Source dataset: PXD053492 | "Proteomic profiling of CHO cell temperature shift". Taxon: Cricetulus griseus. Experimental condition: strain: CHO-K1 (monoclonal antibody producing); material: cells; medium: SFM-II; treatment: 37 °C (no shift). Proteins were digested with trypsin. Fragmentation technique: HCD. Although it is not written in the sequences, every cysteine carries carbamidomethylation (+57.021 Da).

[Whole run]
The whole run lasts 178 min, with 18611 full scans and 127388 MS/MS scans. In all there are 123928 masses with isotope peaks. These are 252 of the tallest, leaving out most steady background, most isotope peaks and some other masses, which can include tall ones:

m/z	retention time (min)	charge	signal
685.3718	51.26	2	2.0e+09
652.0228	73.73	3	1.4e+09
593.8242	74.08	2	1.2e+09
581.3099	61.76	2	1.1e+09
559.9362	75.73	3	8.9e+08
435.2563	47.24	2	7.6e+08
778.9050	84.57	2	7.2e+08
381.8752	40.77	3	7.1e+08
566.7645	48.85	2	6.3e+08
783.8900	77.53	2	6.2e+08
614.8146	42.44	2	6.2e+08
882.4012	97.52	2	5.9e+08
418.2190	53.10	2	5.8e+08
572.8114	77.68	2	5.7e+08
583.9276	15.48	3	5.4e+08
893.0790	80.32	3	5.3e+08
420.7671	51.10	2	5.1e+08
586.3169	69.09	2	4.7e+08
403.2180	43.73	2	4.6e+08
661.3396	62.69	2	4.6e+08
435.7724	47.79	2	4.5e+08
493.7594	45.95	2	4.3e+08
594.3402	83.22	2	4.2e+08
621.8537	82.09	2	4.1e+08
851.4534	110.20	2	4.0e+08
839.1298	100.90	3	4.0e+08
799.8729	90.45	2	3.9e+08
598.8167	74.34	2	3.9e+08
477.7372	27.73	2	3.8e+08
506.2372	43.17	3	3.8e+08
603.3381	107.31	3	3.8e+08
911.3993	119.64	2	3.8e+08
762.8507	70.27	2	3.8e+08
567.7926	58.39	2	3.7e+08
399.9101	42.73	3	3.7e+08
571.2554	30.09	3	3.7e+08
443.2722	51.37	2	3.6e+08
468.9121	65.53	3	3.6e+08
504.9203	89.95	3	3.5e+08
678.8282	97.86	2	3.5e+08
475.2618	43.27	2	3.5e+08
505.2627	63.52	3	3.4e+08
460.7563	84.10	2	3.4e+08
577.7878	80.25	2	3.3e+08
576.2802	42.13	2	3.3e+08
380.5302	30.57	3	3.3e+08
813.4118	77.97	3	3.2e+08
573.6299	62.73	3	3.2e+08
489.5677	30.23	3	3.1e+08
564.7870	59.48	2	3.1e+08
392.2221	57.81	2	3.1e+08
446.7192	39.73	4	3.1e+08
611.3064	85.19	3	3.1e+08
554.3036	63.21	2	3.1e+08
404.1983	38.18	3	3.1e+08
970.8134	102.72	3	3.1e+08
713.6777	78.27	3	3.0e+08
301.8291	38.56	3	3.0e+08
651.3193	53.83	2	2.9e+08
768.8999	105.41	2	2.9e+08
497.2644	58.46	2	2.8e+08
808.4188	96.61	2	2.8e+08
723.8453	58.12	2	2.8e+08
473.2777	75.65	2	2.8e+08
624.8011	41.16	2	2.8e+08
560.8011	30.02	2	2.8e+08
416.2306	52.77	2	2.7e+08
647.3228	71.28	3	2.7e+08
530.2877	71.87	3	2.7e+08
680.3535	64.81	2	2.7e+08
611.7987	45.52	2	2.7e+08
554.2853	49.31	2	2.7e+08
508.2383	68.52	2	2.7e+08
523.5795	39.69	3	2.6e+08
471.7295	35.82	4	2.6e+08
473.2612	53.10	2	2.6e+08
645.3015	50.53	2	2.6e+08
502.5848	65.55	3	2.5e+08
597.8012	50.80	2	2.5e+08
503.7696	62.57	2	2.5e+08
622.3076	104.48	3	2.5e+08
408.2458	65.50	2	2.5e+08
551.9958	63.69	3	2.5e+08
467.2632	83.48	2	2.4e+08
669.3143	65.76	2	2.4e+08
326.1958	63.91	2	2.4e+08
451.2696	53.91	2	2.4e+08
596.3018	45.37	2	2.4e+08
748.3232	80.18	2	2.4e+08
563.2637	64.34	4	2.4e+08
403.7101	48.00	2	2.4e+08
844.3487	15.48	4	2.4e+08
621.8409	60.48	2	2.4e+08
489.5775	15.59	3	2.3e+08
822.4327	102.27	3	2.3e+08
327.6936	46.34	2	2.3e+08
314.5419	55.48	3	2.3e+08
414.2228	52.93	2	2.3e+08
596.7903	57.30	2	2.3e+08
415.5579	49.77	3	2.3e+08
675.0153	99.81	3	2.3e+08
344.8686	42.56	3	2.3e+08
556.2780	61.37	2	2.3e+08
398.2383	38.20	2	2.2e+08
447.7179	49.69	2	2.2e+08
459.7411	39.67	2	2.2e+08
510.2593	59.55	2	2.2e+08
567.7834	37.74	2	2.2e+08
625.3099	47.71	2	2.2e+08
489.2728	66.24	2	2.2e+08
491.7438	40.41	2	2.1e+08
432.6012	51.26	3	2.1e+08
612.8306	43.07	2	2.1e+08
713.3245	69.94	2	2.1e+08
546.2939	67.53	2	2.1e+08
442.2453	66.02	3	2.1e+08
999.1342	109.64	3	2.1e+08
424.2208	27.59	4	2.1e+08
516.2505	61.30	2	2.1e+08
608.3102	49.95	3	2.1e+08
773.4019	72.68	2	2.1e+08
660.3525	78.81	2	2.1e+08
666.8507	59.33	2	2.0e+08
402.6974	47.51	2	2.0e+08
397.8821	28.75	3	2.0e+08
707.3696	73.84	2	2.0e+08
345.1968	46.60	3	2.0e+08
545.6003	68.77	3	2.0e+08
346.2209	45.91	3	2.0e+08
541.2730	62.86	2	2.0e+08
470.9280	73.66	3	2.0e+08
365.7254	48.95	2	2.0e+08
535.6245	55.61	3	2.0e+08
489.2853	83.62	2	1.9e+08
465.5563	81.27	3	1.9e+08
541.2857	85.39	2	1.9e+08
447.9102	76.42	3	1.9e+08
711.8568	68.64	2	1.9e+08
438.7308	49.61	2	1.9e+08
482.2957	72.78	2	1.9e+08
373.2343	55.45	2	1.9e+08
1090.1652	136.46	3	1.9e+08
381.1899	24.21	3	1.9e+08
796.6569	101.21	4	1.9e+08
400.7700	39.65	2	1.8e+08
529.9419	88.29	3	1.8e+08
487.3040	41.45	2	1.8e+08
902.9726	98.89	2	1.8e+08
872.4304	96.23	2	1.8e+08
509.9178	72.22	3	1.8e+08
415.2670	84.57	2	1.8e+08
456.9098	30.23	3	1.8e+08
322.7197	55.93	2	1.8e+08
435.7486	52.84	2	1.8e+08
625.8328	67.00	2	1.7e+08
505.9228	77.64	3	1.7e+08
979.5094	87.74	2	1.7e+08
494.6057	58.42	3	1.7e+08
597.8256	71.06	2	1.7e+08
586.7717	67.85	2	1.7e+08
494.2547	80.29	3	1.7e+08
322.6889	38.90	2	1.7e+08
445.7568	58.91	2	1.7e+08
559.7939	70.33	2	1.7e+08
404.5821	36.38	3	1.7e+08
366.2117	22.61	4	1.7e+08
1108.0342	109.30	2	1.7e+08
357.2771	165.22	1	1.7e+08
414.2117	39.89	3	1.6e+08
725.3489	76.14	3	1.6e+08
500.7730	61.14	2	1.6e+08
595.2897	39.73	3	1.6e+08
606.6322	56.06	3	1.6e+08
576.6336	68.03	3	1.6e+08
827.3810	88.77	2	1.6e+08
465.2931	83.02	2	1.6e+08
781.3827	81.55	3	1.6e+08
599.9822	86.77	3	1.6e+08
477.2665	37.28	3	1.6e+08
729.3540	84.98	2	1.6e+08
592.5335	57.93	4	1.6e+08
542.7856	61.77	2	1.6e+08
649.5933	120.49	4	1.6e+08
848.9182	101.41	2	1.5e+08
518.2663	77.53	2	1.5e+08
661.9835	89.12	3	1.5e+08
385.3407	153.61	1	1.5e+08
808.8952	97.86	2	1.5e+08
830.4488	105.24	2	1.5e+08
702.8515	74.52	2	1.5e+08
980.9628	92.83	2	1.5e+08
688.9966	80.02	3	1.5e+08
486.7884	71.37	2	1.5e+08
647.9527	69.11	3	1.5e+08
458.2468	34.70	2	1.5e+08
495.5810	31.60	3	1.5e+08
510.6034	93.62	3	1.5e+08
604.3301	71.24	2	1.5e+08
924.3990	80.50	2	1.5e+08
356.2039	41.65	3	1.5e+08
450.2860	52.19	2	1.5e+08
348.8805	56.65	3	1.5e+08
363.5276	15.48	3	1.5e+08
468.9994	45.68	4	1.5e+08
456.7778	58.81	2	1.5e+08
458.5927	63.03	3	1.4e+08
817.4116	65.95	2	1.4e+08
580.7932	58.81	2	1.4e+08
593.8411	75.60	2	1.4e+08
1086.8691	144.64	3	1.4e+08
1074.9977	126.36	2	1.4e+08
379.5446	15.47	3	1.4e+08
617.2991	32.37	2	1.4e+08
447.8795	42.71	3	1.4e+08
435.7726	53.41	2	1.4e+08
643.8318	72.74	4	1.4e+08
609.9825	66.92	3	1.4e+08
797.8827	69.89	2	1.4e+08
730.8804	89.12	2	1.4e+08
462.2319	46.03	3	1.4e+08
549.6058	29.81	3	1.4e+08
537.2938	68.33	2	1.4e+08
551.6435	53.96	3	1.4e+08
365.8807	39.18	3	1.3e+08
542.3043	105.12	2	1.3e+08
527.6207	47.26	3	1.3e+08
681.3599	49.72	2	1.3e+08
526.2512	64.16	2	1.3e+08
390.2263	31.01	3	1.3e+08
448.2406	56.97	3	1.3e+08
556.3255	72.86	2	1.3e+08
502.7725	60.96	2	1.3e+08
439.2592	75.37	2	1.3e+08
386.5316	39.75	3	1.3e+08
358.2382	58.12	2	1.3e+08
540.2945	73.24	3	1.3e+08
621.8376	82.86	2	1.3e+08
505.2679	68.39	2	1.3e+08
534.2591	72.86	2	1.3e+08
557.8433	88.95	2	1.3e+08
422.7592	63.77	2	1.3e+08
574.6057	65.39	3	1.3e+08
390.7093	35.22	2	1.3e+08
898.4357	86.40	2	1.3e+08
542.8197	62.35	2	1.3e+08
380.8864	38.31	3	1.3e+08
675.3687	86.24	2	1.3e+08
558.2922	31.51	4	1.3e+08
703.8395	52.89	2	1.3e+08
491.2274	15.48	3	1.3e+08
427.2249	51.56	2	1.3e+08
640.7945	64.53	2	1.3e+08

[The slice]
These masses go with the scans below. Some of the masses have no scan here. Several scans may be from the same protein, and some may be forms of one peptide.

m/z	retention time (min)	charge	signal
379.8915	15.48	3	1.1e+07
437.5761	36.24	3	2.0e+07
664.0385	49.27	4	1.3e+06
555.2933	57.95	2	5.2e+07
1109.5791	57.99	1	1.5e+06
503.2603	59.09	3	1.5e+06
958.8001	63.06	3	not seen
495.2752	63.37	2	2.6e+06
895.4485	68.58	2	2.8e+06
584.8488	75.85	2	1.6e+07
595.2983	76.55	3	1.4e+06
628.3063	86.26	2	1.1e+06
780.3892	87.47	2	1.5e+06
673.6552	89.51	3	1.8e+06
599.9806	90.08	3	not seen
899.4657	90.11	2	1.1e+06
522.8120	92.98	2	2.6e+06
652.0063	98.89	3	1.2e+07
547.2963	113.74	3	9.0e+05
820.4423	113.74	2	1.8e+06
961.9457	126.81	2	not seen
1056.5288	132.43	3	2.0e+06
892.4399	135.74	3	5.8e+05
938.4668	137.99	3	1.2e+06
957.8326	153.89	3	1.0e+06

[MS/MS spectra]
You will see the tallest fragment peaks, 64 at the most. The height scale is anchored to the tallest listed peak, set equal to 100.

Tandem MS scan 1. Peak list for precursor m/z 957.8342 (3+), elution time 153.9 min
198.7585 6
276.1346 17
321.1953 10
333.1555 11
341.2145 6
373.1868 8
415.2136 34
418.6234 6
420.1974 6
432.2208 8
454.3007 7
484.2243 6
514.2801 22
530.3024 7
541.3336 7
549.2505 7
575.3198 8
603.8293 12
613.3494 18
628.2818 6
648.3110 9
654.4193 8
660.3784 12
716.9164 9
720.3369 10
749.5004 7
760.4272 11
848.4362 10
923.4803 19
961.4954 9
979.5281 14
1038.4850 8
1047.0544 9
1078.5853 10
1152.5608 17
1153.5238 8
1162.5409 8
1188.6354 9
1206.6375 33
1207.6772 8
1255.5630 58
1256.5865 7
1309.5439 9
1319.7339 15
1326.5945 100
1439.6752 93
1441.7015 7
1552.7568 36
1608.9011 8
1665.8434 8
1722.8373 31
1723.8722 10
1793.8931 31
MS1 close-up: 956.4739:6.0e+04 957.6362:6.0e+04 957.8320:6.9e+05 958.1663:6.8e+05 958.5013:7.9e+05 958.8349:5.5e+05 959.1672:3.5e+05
Assignments: no ion series assigned
Peptide candidates: no reliable match

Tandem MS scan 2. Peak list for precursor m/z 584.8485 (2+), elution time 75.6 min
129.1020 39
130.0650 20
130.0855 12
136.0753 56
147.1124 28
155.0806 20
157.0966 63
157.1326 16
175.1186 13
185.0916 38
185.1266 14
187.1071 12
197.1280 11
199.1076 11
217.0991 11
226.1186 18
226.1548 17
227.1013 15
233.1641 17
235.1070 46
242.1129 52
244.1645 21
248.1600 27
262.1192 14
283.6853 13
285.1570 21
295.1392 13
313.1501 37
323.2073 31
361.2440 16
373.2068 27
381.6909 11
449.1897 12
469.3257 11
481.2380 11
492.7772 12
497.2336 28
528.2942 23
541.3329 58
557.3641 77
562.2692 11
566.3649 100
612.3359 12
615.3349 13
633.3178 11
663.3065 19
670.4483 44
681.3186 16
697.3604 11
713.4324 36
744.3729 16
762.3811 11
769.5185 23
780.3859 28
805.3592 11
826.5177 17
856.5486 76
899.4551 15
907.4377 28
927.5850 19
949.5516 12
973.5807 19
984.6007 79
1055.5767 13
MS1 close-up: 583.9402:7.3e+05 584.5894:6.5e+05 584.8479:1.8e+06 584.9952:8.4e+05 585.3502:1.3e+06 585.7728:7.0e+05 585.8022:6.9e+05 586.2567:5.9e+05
Assignments:
* 984.6007 = y10
* 557.3641 = y5
* 856.5486 = y8
* 157.0966 = a2
* 541.3329 = y11++
* 242.1129 = b3
* 670.4483 = y6
* 129.1020 = y1-H2O
* 185.0916 = b2
* 313.1501 = b4
* 147.1124 = y1
* 248.1600 = y2
* 769.5185 = y7
* 285.1570 = a4
* 155.0806 = int. PG
* 927.5850 = y9
* 226.1186 = int. PGA
* 361.2440 = y3
* 295.1392 = b4-H2O
* 187.1071 = int. SV
* 130.0855 = y1-NH3
* 612.3359 = b7
* 481.2380 = b6-H2O
* 197.1280 = int. PV
Peptide candidates:
#1 SPGASVLPVLTK: 0.99
Likely co-fragmented peptide: DFYELEPEK, 2+, precursor 585.27. Ions: y3 373.2068, y5 615.3349, y6 744.3729, y7 907.4377

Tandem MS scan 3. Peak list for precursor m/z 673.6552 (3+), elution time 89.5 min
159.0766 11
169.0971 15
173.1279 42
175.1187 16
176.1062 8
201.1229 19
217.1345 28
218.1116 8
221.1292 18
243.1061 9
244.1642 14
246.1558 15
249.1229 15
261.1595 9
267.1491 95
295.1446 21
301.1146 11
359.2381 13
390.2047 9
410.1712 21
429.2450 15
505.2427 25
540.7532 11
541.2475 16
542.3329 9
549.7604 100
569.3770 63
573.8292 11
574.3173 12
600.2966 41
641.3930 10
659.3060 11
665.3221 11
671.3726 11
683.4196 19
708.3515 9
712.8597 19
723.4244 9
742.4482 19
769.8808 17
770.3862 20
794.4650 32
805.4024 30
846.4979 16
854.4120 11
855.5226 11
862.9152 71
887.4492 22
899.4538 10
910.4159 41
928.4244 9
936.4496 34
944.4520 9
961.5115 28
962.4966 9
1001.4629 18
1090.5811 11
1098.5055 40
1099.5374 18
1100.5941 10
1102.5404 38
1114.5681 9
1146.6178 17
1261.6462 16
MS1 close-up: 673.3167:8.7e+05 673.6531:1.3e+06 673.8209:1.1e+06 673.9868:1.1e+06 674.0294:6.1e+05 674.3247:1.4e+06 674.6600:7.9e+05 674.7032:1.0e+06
Assignments:
* 267.1491 = a2
* 862.9152 = y15++
* 569.3770 = y5
* 936.4496 = y16++
* 805.4024 = y14++
* 961.5115 = y8
* 410.1712 = b3
* 295.1446 = b2
* 770.3862 = y13++ isotope
* 712.8597 = y12++
* 683.4196 = y6
* 769.8808 = y13++
* 1146.6178 = y10
* 1261.6462 = y11
* 175.1187 = y1
* 246.1558 = y2
* 359.2381 = y3
* 301.1146 = int. DAN
Peptide candidates:
#1 FFDANYDGKDYNPLLAR: 0.99

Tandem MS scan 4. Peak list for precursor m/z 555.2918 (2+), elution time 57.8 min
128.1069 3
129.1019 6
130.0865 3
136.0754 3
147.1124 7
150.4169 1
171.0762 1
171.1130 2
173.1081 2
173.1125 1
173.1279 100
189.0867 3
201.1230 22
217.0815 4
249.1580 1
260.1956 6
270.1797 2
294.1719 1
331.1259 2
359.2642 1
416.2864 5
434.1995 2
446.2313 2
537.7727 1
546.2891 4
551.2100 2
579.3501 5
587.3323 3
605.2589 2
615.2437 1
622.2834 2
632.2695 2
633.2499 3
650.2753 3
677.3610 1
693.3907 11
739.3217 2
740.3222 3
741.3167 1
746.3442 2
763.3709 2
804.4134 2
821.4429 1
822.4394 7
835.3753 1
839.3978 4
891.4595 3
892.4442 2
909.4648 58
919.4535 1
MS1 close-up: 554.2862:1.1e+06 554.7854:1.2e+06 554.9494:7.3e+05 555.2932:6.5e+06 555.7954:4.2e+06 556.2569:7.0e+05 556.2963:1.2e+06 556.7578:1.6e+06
Assignments:
* 173.1279 = a2
* 909.4648 = y8
* 201.1230 = b2
* 693.3907 = y6
* 147.1124 = y1
* 822.4394 = y7
* 260.1956 = y2
* 129.1019 = y1-H2O
* 416.2864 = y4
* 579.3501 = y5
* 546.2891 = precursor-H2O++
* 217.0815 = int. SE
* 189.0867 = int. SE-CO
* 136.0754 = immonium Y
* 891.4595 = y8-H2O
* 130.0865 = y1-NH3
* 892.4442 = y8-NH3
* 331.1259 = int. SEN
* 270.1797 = int. GVL
* 434.1995 = int. NYGV
* 446.2313 = y8-H2O++
* 359.2642 = y3
Peptide candidates:
#1 SLSENYGVLK: 0.99

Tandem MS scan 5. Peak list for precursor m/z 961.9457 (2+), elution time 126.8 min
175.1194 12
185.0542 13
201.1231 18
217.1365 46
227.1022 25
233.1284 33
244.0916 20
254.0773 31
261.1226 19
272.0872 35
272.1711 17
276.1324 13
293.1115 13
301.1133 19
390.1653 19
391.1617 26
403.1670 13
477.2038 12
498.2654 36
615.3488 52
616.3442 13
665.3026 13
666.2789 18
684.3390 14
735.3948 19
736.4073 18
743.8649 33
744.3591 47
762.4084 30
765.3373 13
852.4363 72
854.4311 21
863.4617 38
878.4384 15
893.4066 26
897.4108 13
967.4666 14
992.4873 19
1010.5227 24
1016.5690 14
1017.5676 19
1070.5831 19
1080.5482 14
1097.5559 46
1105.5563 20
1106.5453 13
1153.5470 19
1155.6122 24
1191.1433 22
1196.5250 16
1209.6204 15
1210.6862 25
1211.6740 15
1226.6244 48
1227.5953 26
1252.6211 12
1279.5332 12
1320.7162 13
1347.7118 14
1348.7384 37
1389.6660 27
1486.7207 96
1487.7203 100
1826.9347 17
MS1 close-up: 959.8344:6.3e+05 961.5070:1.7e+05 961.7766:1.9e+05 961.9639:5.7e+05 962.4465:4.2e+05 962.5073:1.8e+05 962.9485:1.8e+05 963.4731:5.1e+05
Assignments:
* 1487.7203 = y12 isotope
* 1486.7207 = y12
* 615.3488 = y5
* 1226.6244 = y10
* 1097.5559 = y9
* 863.4617 = y7
* 272.0872 = b3-H2O
* 743.8649 = y12++
* 762.4084 = y6
* 1389.6660 = y11
* 1010.5227 = y8
* 390.1653 = int. PYE
* 1080.5482 = y9-NH3
* 185.0542 = b2-H2O
* 175.1194 = y1
Peptide candidates:
#1 DSSFPYESFTFPELTR: 0.99

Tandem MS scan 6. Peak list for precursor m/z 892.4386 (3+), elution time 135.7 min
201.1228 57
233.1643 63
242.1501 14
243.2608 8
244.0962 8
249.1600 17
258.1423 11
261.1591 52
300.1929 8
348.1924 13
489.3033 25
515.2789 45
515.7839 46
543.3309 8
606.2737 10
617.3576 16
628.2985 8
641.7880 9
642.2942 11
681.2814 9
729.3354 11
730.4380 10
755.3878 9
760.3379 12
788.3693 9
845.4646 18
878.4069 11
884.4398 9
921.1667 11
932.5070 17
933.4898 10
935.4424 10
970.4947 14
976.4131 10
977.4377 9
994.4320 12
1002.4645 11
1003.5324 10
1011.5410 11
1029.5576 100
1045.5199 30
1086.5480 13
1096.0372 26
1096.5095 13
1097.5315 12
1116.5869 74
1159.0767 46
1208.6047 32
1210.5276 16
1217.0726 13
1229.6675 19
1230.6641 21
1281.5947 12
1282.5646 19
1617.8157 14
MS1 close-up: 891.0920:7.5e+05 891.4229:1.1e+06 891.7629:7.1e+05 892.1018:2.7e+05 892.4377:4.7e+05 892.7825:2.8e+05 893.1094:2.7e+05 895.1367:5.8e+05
Assignments:
* 1029.5576 = y9
* 1116.5869 = y10
* 233.1643 = int. FL-CO
* 201.1228 = b2
* 261.1591 = int. FL
* 515.7839 = y9++ isotope
* 515.2789 = y9++
* 489.3033 = y4
* 1230.6641 = y11 isotope
* 1229.6675 = y11
* 845.4646 = y7
* 932.5070 = y8
* 1210.5276 = b11-H2O
* 617.3576 = y5
* 242.1501 = int. IQ
* 348.1924 = int. FLS
* 994.4320 = b9
* 760.3379 = b7
* 1011.5410 = y9-H2O
* 258.1423 = y2-NH3
* 730.4380 = y6
* 976.4131 = b9-H2O
* 300.1929 = b3
Peptide candidates:
#1 TVVDESESFFSAFLSPSDIQTIQK: 0.99

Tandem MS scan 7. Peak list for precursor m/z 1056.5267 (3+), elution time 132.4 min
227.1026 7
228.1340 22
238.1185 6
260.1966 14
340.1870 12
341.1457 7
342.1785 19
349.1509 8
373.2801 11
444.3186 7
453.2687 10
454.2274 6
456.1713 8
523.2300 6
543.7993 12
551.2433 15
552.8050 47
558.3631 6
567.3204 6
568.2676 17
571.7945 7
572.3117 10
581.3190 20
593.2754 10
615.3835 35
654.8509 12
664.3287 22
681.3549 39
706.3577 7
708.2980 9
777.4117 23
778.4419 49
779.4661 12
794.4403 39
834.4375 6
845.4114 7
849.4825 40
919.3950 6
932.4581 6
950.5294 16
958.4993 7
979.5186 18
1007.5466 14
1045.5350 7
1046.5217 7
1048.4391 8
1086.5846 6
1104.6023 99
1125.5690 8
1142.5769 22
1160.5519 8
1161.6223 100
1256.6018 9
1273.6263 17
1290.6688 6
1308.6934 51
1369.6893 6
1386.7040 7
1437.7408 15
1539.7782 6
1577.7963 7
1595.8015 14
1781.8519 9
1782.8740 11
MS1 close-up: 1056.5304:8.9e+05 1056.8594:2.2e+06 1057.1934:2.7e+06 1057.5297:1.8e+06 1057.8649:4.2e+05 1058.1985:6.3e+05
Assignments:
* 1161.6223 = y12
* 1104.6023 = y11
* 1308.6934 = y13
* 778.4419 = y7
* 552.8050 = y11++
* 849.4825 = y8
* 794.4403 = b7
* 681.3549 = b6
* 615.3835 = y6
* 777.4117 = b7-NH3
* 664.3287 = b6-NH3
* 1142.5769 = b10
* 228.1340 = b2
* 581.3190 = y12++
* 342.1785 = b3
* 979.5186 = b9
* 1273.6263 = b11
* 568.2676 = b5
* 950.5294 = y9
* 551.2433 = b5-NH3
* 1437.7408 = y14
* 1595.8015 = y16
* 1007.5466 = y10
* 260.1966 = y2
* 340.1870 = int. PEL
* 654.8509 = y13++
* 543.7993 = y11-H2O++
* 373.2801 = y3
* 572.3117 = y12-H2O++
* 453.2687 = int. PELL
* 1781.8519 = y18
* 1256.6018 = b11-NH3
* 1125.5690 = b10-NH3
* 349.1509 = int. GQY
* 1386.7040 = b12
* 341.1457 = int. NPE
* 1577.7963 = y16-H2O
* 227.1026 = int. PE
* 444.3186 = y4
* 1086.5846 = y11-H2O
* 1290.6688 = y13-H2O
* 454.2274 = int. NPEL
* 558.3631 = y5
* 834.4375 = b8-NH3
* 1369.6893 = b12-NH3
Peptide candidates:
#1 INNPELLGQYMIDAGTEFGPGTAYGNALIK: 0.99

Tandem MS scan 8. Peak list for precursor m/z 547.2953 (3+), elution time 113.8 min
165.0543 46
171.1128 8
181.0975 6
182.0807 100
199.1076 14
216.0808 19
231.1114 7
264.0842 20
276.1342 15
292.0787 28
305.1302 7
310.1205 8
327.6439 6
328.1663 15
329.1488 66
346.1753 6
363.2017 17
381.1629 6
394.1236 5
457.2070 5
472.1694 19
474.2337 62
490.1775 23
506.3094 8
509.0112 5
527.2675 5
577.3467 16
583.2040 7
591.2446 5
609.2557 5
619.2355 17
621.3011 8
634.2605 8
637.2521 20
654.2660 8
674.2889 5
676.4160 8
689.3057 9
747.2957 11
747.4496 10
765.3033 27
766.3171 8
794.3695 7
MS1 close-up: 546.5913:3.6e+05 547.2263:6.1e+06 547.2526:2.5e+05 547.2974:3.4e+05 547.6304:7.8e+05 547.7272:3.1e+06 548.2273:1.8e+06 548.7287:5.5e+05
Assignments:
* 577.3467 = y5
* 747.4496 = y7
* 676.4160 = y6
* 506.3094 = y4
* 794.3695 = b8
Peptide candidates:
#1 LDQPDPGAVAVAAIFR: 0.90

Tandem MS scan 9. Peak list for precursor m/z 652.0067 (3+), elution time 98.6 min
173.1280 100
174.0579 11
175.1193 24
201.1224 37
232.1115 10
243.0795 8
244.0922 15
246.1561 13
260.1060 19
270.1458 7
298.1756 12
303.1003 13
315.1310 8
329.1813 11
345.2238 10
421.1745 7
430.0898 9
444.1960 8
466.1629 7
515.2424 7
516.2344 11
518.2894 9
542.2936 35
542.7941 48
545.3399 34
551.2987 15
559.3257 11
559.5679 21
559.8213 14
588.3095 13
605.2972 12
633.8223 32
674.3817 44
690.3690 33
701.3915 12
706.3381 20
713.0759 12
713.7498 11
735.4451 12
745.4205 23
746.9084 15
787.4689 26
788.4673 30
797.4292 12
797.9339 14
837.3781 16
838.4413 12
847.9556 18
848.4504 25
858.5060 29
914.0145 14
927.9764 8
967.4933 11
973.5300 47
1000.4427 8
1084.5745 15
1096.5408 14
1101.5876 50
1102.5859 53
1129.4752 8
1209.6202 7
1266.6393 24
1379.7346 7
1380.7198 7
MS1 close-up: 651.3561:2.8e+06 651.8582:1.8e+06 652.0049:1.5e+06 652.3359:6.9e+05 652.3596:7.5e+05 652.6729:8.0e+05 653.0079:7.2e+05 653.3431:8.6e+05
Assignments:
* 690.3690 = y12++
* 633.8223 = y11++
* 848.4504 = y15++ isotope
* 1266.6393 = y11
* 175.1193 = y1
* 260.1060 = b2
* 847.9556 = y15++
* 746.9084 = y13++
* 1096.5408 = y9
* 797.9339 = y14++ isotope
* 588.3095 = y5
* 701.3915 = y6
* 838.4413 = y7
* 797.4292 = y14++
* 967.4933 = y8
* 232.1115 = a2
* 927.9764 = y16++
* 444.1960 = b4-H2O
* 1379.7346 = y12
* 1209.6202 = y10
Peptide candidates:
#1 VCTTLLGLEEHLNALDR: 0.99
Likely co-fragmented peptide: TVQDALESLVAR, 2+, precursor 651.36. Ions: b2 201.1224, y2 246.1561, b3 329.1813, y3 345.2238, b5 515.2424, y5 545.3399, y6 674.3817, y7 787.4689, y8 858.5060, y9 973.5300, y10 1101.5876

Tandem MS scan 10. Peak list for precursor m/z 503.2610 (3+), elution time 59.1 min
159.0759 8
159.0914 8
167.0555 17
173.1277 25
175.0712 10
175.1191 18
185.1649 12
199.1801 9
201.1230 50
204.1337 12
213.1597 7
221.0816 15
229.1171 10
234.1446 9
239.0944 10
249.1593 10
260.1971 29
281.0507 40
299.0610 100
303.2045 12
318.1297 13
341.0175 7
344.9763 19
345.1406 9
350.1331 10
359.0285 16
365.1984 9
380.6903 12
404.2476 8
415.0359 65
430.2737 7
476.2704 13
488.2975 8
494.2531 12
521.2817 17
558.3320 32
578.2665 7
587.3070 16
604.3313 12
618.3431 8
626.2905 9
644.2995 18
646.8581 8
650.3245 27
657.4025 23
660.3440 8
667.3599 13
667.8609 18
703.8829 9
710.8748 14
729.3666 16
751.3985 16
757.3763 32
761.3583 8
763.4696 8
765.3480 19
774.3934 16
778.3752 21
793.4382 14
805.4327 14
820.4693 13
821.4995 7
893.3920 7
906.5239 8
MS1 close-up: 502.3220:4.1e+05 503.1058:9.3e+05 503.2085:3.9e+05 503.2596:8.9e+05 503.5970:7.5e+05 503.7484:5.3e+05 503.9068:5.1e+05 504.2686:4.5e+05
Assignments:
* 757.3763 = b7
* 260.1971 = y2
* 644.2995 = b6
* 667.8609 = y11++ isotope
* 587.3070 = y5-NH3
* 751.3985 = y6
* 710.8748 = y12++
* 476.2704 = y4
* 667.3599 = y11++
* 604.3313 = y5
* 175.0712 = b2
* 626.2905 = b6-H2O
Peptide candidates:
#1 SSERPSLFQTDLK: 0.99

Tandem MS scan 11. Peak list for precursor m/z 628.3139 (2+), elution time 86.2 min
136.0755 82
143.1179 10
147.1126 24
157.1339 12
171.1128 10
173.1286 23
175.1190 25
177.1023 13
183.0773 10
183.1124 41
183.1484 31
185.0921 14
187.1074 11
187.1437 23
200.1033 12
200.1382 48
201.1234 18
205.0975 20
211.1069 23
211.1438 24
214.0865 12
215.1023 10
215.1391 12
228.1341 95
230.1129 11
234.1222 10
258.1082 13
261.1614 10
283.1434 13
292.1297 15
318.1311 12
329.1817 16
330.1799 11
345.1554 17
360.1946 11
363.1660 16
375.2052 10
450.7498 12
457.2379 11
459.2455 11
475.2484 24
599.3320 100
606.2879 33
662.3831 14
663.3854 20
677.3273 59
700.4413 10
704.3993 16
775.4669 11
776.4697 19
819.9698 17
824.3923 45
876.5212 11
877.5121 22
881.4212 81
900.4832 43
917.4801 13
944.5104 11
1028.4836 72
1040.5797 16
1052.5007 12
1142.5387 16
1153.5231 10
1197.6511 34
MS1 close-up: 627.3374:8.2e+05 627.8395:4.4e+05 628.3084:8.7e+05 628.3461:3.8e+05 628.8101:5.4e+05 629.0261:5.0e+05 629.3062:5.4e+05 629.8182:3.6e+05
Assignments:
* 228.1341 = b2
* 881.4212 = y8
* 1028.4836 = y9
* 677.3273 = y6
* 200.1382 = a2
* 824.3923 = y7
* 606.2879 = y5
* 147.1126 = y1
* 475.2484 = y4
* 211.1069 = b2-NH3
* 201.1234 = y2-NH3
* 1142.5387 = y10
* 329.1817 = y3-NH3
* 457.2379 = y4-H2O
* 375.2052 = b3
Peptide candidates:
#1 LNFGFAMEQAK: 0.90

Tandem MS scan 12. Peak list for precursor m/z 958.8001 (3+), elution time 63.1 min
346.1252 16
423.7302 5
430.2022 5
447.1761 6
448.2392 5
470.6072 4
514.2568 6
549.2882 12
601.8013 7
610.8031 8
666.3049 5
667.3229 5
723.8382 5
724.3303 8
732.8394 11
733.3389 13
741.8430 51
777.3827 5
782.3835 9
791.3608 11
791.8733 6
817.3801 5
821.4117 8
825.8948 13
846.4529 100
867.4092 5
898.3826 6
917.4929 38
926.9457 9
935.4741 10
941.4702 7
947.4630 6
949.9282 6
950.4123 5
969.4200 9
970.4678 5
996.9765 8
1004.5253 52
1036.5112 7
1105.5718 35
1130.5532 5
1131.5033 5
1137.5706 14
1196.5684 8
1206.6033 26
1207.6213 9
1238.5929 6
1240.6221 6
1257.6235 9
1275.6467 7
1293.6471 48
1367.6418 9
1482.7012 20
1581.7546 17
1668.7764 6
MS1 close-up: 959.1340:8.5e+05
Assignments:
* 846.4529 = y8
* 1004.5253 = y10
* 741.8430 = b14++
* 1293.6471 = y13
* 917.4929 = y9
* 1105.5718 = y11
* 1206.6033 = y12
* 1482.7012 = b14
* 1581.7546 = b15
* 346.1252 = int. TED
* 1137.5706 = b11
* 733.3389 = b14-NH3++
* 825.8948 = b16-H2O++
* 549.2882 = y5
* 732.8394 = b14-H2O++
* 935.4741 = b9
* 782.3835 = b15-H2O++
* 1367.6418 = b13
* 926.9457 = b18-H2O++
* 821.4117 = b8
* 610.8031 = b12-H2O++
* 1036.5112 = b10
* 1275.6467 = y13-H2O
* 514.2568 = b5
* 1668.7764 = b16
* 1238.5929 = b12
* 423.7302 = y8++
* 970.4678 = y19++
* 448.2392 = y4
Peptide candidates:
#1 ASQNIAHVNTTTEDVSTTSAPSLTAETK: 0.99

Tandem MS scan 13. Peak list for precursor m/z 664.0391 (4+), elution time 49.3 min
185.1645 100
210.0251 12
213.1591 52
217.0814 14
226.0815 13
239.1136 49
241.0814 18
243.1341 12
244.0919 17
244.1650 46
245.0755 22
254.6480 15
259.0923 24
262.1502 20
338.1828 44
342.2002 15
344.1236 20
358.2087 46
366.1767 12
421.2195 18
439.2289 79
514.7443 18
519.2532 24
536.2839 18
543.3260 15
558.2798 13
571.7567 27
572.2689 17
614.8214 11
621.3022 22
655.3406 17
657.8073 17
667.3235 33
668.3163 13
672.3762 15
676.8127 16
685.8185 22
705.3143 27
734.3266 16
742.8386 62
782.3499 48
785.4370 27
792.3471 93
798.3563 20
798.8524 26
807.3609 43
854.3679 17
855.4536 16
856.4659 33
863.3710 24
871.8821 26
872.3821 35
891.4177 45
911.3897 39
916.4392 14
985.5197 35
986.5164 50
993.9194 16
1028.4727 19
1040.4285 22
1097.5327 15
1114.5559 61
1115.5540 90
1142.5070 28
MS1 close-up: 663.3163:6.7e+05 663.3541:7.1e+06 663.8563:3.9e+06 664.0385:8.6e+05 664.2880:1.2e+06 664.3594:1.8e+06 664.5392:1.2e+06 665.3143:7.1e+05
Assignments:
* 792.3471 = y7
* 439.2289 = b4
* 742.8386 = y13++
* 239.1136 = b2
* 782.3499 = b7
* 891.4177 = y8
* 338.1828 = b3
* 807.3609 = y14++
* 911.3897 = b8
* 872.3821 = y15++ isotope
* 667.3235 = b6
* 1142.5070 = y10
* 705.3143 = y6
* 571.7567 = y10++
* 798.8524 = y14-NH3++
* 871.8821 = y15++
* 259.0923 = int. EE
* 863.3710 = y15-NH3++
* 519.2532 = y4
* 1040.4285 = b9
* 245.0755 = int. DE
* 685.8185 = y12++
* 621.3022 = y11++
* 798.3563 = y14-H2O++
* 262.1502 = y2
* 1028.4727 = y9
* 536.2839 = b5
* 421.2195 = b4-H2O
* 241.0814 = int. EE-H2O
* 514.7443 = y9++
* 244.0919 = int. EN
* 676.8127 = y12-H2O++
* 734.3266 = y13-NH3++
* 993.9194 = y17++
* 217.0814 = int. ES
* 226.0815 = int. EN-H2O
Peptide candidates:
#1 THVTPMDEEENEVNHVSGEQESR: 0.99

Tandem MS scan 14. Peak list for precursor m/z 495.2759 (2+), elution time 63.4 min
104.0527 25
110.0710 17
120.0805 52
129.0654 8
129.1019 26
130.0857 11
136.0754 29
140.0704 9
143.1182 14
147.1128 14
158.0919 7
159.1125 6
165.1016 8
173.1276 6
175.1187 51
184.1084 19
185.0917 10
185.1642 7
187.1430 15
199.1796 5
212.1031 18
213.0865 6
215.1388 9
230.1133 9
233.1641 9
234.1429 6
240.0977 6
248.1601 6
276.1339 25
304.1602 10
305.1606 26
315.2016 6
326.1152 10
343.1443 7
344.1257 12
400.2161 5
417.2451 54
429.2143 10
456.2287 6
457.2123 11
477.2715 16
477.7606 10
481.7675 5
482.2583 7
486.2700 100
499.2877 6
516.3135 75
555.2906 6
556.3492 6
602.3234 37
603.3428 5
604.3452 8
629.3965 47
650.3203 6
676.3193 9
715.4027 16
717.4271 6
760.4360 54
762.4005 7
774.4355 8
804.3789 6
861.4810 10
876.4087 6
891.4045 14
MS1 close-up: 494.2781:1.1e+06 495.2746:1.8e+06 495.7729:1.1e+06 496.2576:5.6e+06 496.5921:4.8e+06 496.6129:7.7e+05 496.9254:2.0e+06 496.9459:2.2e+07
Assignments:
* 486.2700 = precursor-H2O++
* 516.3135 = y4
* 417.2451 = y3
* 760.4360 = y6
* 175.1187 = y1
* 629.3965 = y5
* 104.0527 = immonium M
* 212.1031 = b2-H2O
* 344.1257 = b3-NH3
* 457.2123 = b4-NH3
* 861.4810 = y7
* 304.1602 = y2
* 230.1133 = b2
* 158.0919 = y1-NH3
* 343.1443 = b3-H2O
* 555.2906 = b5-H2O
* 499.2877 = y4-NH3
* 213.0865 = b2-NH3
* 456.2287 = b4-H2O
* 315.2016 = y5++
* 400.2161 = y3-NH3
Peptide candidates:
#1 QTMLVLER: 0.99

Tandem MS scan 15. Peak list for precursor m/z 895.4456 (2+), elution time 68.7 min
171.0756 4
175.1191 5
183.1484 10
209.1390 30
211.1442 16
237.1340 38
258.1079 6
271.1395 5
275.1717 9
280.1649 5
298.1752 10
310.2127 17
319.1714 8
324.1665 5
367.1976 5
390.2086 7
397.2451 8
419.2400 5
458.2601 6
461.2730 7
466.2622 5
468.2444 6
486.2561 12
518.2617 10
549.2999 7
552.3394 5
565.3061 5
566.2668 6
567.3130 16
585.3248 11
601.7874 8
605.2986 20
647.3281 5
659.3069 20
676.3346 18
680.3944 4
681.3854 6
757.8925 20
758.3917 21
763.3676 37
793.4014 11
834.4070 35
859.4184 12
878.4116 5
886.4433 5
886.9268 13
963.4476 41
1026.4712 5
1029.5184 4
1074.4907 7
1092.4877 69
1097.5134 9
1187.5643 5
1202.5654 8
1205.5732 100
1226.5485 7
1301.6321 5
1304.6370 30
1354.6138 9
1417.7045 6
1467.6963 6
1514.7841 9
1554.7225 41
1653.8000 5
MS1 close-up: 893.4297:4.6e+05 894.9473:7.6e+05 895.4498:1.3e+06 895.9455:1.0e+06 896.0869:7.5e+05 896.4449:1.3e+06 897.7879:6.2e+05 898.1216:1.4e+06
Assignments:
* 1205.5732 = y12
* 1092.4877 = y11
* 963.4476 = y10
* 763.3676 = y8
* 834.4070 = y9
* 1304.6370 = y13
* 758.3917 = y15++ isotope
* 757.8925 = y15++
* 659.3069 = y7-NH3
* 605.2986 = y6
* 676.3346 = y7
* 310.2127 = int. PLV
* 567.3130 = b6-H2O
* 211.1442 = int. PL
* 886.9268 = precursor-NH3++
* 486.2561 = b5
* 585.3248 = b6
* 183.1484 = int. PL-CO
* 298.1752 = int. SPL
* 518.2617 = y5
* 1514.7841 = y15
* 397.2451 = int. SPLV
* 319.1714 = y3
* 390.2086 = y4
* 1074.4907 = y11-H2O
* 258.1079 = b3-H2O
* 468.2444 = b5-H2O
* 458.2601 = a5
* 1187.5643 = y12-H2O
* 886.4433 = precursor-H2O++
* 175.1191 = y1
* 280.1649 = int. SPL-H2O
* 552.3394 = int. PLVLE
* 680.3944 = b7-H2O
* 171.0756 = b2-H2O
Peptide candidates:
#1 TSSPLVLEEASASQAGSR: 0.99

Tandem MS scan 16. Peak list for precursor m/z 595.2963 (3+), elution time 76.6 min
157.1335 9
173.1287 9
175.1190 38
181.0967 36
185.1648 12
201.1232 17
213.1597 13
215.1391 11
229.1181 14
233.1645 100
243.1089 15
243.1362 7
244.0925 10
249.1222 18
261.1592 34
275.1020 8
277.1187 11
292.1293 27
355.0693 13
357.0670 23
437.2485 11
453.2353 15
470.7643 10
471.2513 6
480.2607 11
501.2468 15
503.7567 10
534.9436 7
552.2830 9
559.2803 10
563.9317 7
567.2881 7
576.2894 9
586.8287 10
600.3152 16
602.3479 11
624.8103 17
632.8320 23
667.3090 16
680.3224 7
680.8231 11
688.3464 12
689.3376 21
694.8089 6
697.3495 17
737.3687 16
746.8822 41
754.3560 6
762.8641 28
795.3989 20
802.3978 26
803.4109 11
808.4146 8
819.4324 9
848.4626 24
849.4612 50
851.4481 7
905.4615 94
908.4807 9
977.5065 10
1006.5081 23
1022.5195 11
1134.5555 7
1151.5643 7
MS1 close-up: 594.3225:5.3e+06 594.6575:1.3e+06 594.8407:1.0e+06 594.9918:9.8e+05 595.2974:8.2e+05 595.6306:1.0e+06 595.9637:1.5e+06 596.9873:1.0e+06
Assignments:
* 746.8822 = y12++
* 175.1190 = y1
* 292.1293 = b2
* 802.3978 = y13-NH3++
* 632.8320 = y10++
* 795.3989 = y6
* 697.3495 = y11++
* 667.3090 = y5
* 688.3464 = y11-H2O++
* 1022.5195 = y8
* 437.2485 = y3
* 552.2830 = y4
* 576.2894 = y9++
* 908.4807 = y7
* 275.1020 = b2-NH3
* 1134.5555 = y9-NH3
* 567.2881 = y9-H2O++
* 1151.5643 = y9
Peptide candidates:
#1 YQVELENLKDDYVR: 0.99
Likely co-fragmented peptide: FLFENQTPAHVYYR, 3+, precursor 595.63. Ions: b2 261.1592, y3 501.2468, y4 600.3152, y5 737.3687, y6 808.4146, y7 905.4615, y8 1006.5081

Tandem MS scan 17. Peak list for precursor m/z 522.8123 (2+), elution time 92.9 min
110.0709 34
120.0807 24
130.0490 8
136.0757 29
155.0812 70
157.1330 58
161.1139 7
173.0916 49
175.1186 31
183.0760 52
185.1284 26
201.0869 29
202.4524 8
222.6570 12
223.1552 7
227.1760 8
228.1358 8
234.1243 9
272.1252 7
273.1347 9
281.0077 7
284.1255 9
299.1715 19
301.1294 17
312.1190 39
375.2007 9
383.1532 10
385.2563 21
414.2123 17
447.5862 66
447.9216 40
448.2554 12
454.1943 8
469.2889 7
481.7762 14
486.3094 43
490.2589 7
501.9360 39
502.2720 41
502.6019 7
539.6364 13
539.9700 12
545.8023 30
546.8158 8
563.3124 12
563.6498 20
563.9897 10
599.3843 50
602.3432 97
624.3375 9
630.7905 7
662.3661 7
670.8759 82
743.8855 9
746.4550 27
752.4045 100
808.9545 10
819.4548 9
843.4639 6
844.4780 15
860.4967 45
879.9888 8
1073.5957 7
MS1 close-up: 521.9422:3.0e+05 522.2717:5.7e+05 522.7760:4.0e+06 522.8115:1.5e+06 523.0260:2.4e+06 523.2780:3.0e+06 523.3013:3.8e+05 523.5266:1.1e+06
Assignments:
* 157.1330 = a2
* 599.3843 = y5
* 860.4967 = y7
* 175.1186 = y1
* 746.4550 = y6
* 185.1284 = b2
* 120.0807 = immonium F
* 385.2563 = y3
* 299.1715 = b3
* 375.2007 = int. LNF
* 843.4639 = y7-NH3
Peptide candidates:
#1 ALNFLTPLR: 0.99

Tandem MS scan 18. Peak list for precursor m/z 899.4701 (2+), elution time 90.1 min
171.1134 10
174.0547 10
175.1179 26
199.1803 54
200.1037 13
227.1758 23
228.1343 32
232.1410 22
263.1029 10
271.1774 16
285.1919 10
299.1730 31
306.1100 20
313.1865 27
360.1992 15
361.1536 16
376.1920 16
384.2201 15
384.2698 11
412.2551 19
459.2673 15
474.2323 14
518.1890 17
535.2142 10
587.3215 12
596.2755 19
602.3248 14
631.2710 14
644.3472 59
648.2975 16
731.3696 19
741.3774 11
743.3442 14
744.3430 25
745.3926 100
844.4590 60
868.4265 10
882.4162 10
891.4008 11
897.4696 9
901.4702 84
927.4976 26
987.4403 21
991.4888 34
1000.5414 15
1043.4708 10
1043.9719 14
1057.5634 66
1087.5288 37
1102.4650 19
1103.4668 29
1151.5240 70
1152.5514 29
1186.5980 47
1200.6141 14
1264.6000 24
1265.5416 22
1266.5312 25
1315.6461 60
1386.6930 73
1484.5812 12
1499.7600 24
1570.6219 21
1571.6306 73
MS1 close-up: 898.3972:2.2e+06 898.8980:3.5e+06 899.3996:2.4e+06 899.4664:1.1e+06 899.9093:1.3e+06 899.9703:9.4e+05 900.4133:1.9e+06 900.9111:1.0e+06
Assignments:
* 901.4702 = y8
* 1386.6930 = y13
* 1057.5634 = y10
* 844.4590 = y7
* 1315.6461 = y12
* 1186.5980 = y11
* 228.1343 = b3
* 299.1730 = b4
* 313.1865 = int. AGAL
* 175.1179 = y1
* 1499.7600 = y14
* 731.3696 = y6
* 412.2551 = b5
* 271.1774 = a4
* 360.1992 = y3
* 1000.5414 = y9
* 602.3248 = y5
* 200.1037 = int. AGA
* 741.3774 = b8
* 171.1134 = b2
* 897.4696 = b10
Peptide candidates:
#1 VAGALAEEGVGLEEIANR: 0.99

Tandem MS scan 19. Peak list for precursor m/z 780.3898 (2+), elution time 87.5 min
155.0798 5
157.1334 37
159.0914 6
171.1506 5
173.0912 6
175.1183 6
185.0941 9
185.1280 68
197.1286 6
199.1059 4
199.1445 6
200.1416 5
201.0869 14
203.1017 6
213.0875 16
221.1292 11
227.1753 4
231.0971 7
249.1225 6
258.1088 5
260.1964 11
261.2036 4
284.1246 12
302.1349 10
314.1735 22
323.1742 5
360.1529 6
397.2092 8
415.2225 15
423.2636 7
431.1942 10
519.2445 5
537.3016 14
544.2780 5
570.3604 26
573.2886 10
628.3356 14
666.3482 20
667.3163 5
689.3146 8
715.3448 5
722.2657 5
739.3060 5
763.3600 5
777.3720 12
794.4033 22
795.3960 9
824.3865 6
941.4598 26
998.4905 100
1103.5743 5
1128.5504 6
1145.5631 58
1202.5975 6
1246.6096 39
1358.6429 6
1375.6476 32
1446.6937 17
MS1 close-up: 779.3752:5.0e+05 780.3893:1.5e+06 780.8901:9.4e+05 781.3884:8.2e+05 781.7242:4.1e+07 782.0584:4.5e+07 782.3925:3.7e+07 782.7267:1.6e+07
Assignments:
* 998.4905 = y8
* 185.1280 = b2
* 1145.5631 = y9
* 1246.6096 = y10
* 157.1334 = a2
* 1375.6476 = y11
* 941.4598 = y7
* 314.1735 = b3
* 794.4033 = y6
* 666.3482 = y5
* 1446.6937 = y12
* 213.0875 = int. ET-H2O
* 415.2225 = b4
* 201.0869 = int. AE
* 537.3016 = y4
* 777.3720 = y6-NH3
* 284.1246 = int. AET-H2O
* 260.1964 = y2
* 221.1292 = int. TF-CO
* 573.2886 = y9++
* 302.1349 = int. AET
* 397.2092 = b4-H2O
* 423.2636 = y3
* 231.0971 = int. ET
* 203.1017 = int. ET-CO
* 249.1225 = int. TF
* 173.0912 = int. AE-CO
* 1358.6429 = y11-NH3
* 1128.5504 = y9-NH3
* 715.3448 = y12-NH3++
* 258.1088 = int. QE
* 544.2780 = b5-H2O
Peptide candidates:
#1 IAETFGFQENYIK: 0.99

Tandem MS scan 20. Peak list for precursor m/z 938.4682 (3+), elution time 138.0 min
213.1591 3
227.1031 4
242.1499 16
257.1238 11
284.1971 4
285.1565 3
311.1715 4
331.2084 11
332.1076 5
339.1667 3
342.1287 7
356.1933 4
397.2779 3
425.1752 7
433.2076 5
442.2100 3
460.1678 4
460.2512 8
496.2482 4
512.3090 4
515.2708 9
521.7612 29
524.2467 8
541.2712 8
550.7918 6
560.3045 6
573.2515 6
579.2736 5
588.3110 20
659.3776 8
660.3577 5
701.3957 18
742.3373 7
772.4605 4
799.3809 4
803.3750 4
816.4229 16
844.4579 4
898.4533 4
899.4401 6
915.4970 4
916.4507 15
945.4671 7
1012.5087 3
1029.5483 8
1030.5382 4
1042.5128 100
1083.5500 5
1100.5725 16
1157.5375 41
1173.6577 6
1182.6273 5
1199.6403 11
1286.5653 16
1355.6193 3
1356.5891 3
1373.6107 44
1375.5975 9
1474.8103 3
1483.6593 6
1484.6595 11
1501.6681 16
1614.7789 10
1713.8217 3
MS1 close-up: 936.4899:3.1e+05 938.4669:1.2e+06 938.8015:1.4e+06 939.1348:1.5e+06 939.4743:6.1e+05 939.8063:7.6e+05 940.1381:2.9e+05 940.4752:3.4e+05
Assignments:
* 1042.5128 = y9
* 1373.6107 = y12
* 1157.5375 = y10
* 521.7612 = y9++
* 588.3110 = y5
* 701.3957 = y6
* 1501.6681 = y13
* 816.4229 = y7
* 1286.5653 = y11
* 242.1499 = int. LQ
* 1100.5725 = b11
* 916.4507 = b9
* 331.2084 = y3
* 257.1238 = b3
* 1199.6403 = b12
* 1484.6595 = y13-NH3
* 1614.7789 = y14
* 460.2512 = y4
* 1029.5483 = b10
* 541.2712 = b6
* 524.2467 = b6-NH3
* 945.4671 = y8
* 742.3373 = y13-H2O++
* 425.1752 = b5-NH3
* 342.1287 = int. EDP
* 899.4401 = b9-NH3
* 1483.6593 = y13-H2O
* 1083.5500 = b11-NH3
* 579.2736 = y10++
* 1182.6273 = b12-NH3
* 332.1076 = int. SED
* 433.2076 = int. AVFD
* 356.1933 = int. ANAV
* 803.3750 = b8
* 799.3809 = y7-NH3
* 898.4533 = b9-H2O
* 460.1678 = int. QSED
* 284.1971 = int. LAV
* 227.1031 = int. PE
* 442.2100 = b5
* 1713.8217 = y15
* 1012.5087 = b10-NH3
* 397.2779 = int. ILAV
* 285.1565 = int. NAV
* 1355.6193 = y12-H2O
* 1356.5891 = y12-NH3
* 213.1591 = int. VL
Peptide candidates:
#1 GQANAVFDILAVLQSEDPEDIQEGVR: 0.99

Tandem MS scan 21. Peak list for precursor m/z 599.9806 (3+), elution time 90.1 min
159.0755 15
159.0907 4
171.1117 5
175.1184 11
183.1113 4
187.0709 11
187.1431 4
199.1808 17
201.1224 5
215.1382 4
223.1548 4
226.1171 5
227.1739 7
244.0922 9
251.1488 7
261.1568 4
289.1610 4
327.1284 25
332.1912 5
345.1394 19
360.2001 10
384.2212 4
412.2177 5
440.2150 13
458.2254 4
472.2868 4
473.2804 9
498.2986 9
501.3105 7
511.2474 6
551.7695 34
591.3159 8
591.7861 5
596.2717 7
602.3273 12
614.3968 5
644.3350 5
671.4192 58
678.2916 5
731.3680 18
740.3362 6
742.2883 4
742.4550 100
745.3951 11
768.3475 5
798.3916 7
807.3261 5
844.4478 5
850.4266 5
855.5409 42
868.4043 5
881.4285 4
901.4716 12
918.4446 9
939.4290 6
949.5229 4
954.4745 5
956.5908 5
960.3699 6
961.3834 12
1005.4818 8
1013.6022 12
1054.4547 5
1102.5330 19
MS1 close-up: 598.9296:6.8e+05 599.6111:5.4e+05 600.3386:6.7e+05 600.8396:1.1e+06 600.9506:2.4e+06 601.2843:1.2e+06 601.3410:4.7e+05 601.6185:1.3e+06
Same neutral mass as scan 18, in a different charge state and at about the same time. Shared peaks include that scan's b2, y1, y3, y5, y6, y7 and y8.
Assignments:
* 731.3680 = y6
* 901.4716 = y8
* 602.3273 = y5
* 175.1184 = y1
* 360.2001 = y3
* 473.2804 = y4
* 798.3916 = b9
* 171.1117 = b2
* 954.4745 = b11
* 844.4478 = y7
* 289.1610 = y2
Peptide candidates:
#1 VAGALAEEGVGLEEIANR: 0.90

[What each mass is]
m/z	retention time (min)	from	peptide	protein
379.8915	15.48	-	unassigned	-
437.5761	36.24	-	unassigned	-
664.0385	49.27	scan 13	THVTPMDEEENEVNHVSGEQESR	WD repeat-containing protein 48 (A0A061I8X4)
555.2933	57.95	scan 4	SLSENYGVLK	PRDX2
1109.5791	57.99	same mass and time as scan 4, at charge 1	SLSENYGVLK	PRDX2
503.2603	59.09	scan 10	SSERPSLFQTDLK	Kinase D-interacting substrate of 220 kDa (A0A8C2MBV4)
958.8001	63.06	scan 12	ASQNIAHVNTTTEDVSTTSAPSLTAETK	Tmf1
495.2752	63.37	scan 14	QTMLVLER	Tkfc
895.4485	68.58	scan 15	TSSPLVLEEASASQAGSR	Abcf3
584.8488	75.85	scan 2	SPGASVLPVLTK	Tkfc
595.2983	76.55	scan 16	YQVELENLKDDYVR	Tmf1
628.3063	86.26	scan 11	LNFGFAMEQAK	Tkfc
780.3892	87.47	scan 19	IAETFGFQENYIK	Nub1
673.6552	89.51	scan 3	FFDANYDGKDYNPLLAR	Mapre3
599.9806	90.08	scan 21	VAGALAEEGVGLEEIANR	Tkfc
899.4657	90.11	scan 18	VAGALAEEGVGLEEIANR	Tkfc
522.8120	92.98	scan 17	ALNFLTPLR	Sh3glb1
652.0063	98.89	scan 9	VCTTLLGLEEHLNALDR	Tkfc
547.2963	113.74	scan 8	LDQPDPGAVAVAAIFR	Tkfc
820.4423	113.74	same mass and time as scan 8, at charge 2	LDQPDPGAVAVAAIFR	Tkfc
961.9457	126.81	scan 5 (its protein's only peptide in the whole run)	DSSFPYESFTFPELTR	Beta-hexosaminidase (A0A061I8U9) (rests on one peptide)
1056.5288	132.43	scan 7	INNPELLGQYMIDAGTEFGPGTAYGNALIK	Sh3glb1
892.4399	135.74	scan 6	TVVDESESFFSAFLSPSDIQTIQK	Tmf1
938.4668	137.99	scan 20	GQANAVFDILAVLQSEDPEDIQEGVR	Noc4l
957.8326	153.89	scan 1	unassigned	-

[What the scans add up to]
- Scans 2, 8, 9, 11, 14, 18 and 21: 6 peptides of Triokinase/FMN cyclase (Tkfc, G3II70). These scans cover residues 116-126, 163-180, 373-397, 511-522 and 552-567 of its 578 residues.
- Scans 6, 12 and 16: 3 peptides of TATA element modulatory factor (Tmf1, G3GS63). These scans cover residues 88-111, 195-222 and 867-880 of its 1094 residues.
- Scans 7 and 17: 2 peptides of Endophilin-B1 (Sh3glb1, A0A9J7FA70). These scans cover residues 91-120 and 140-148 of its 365 residues.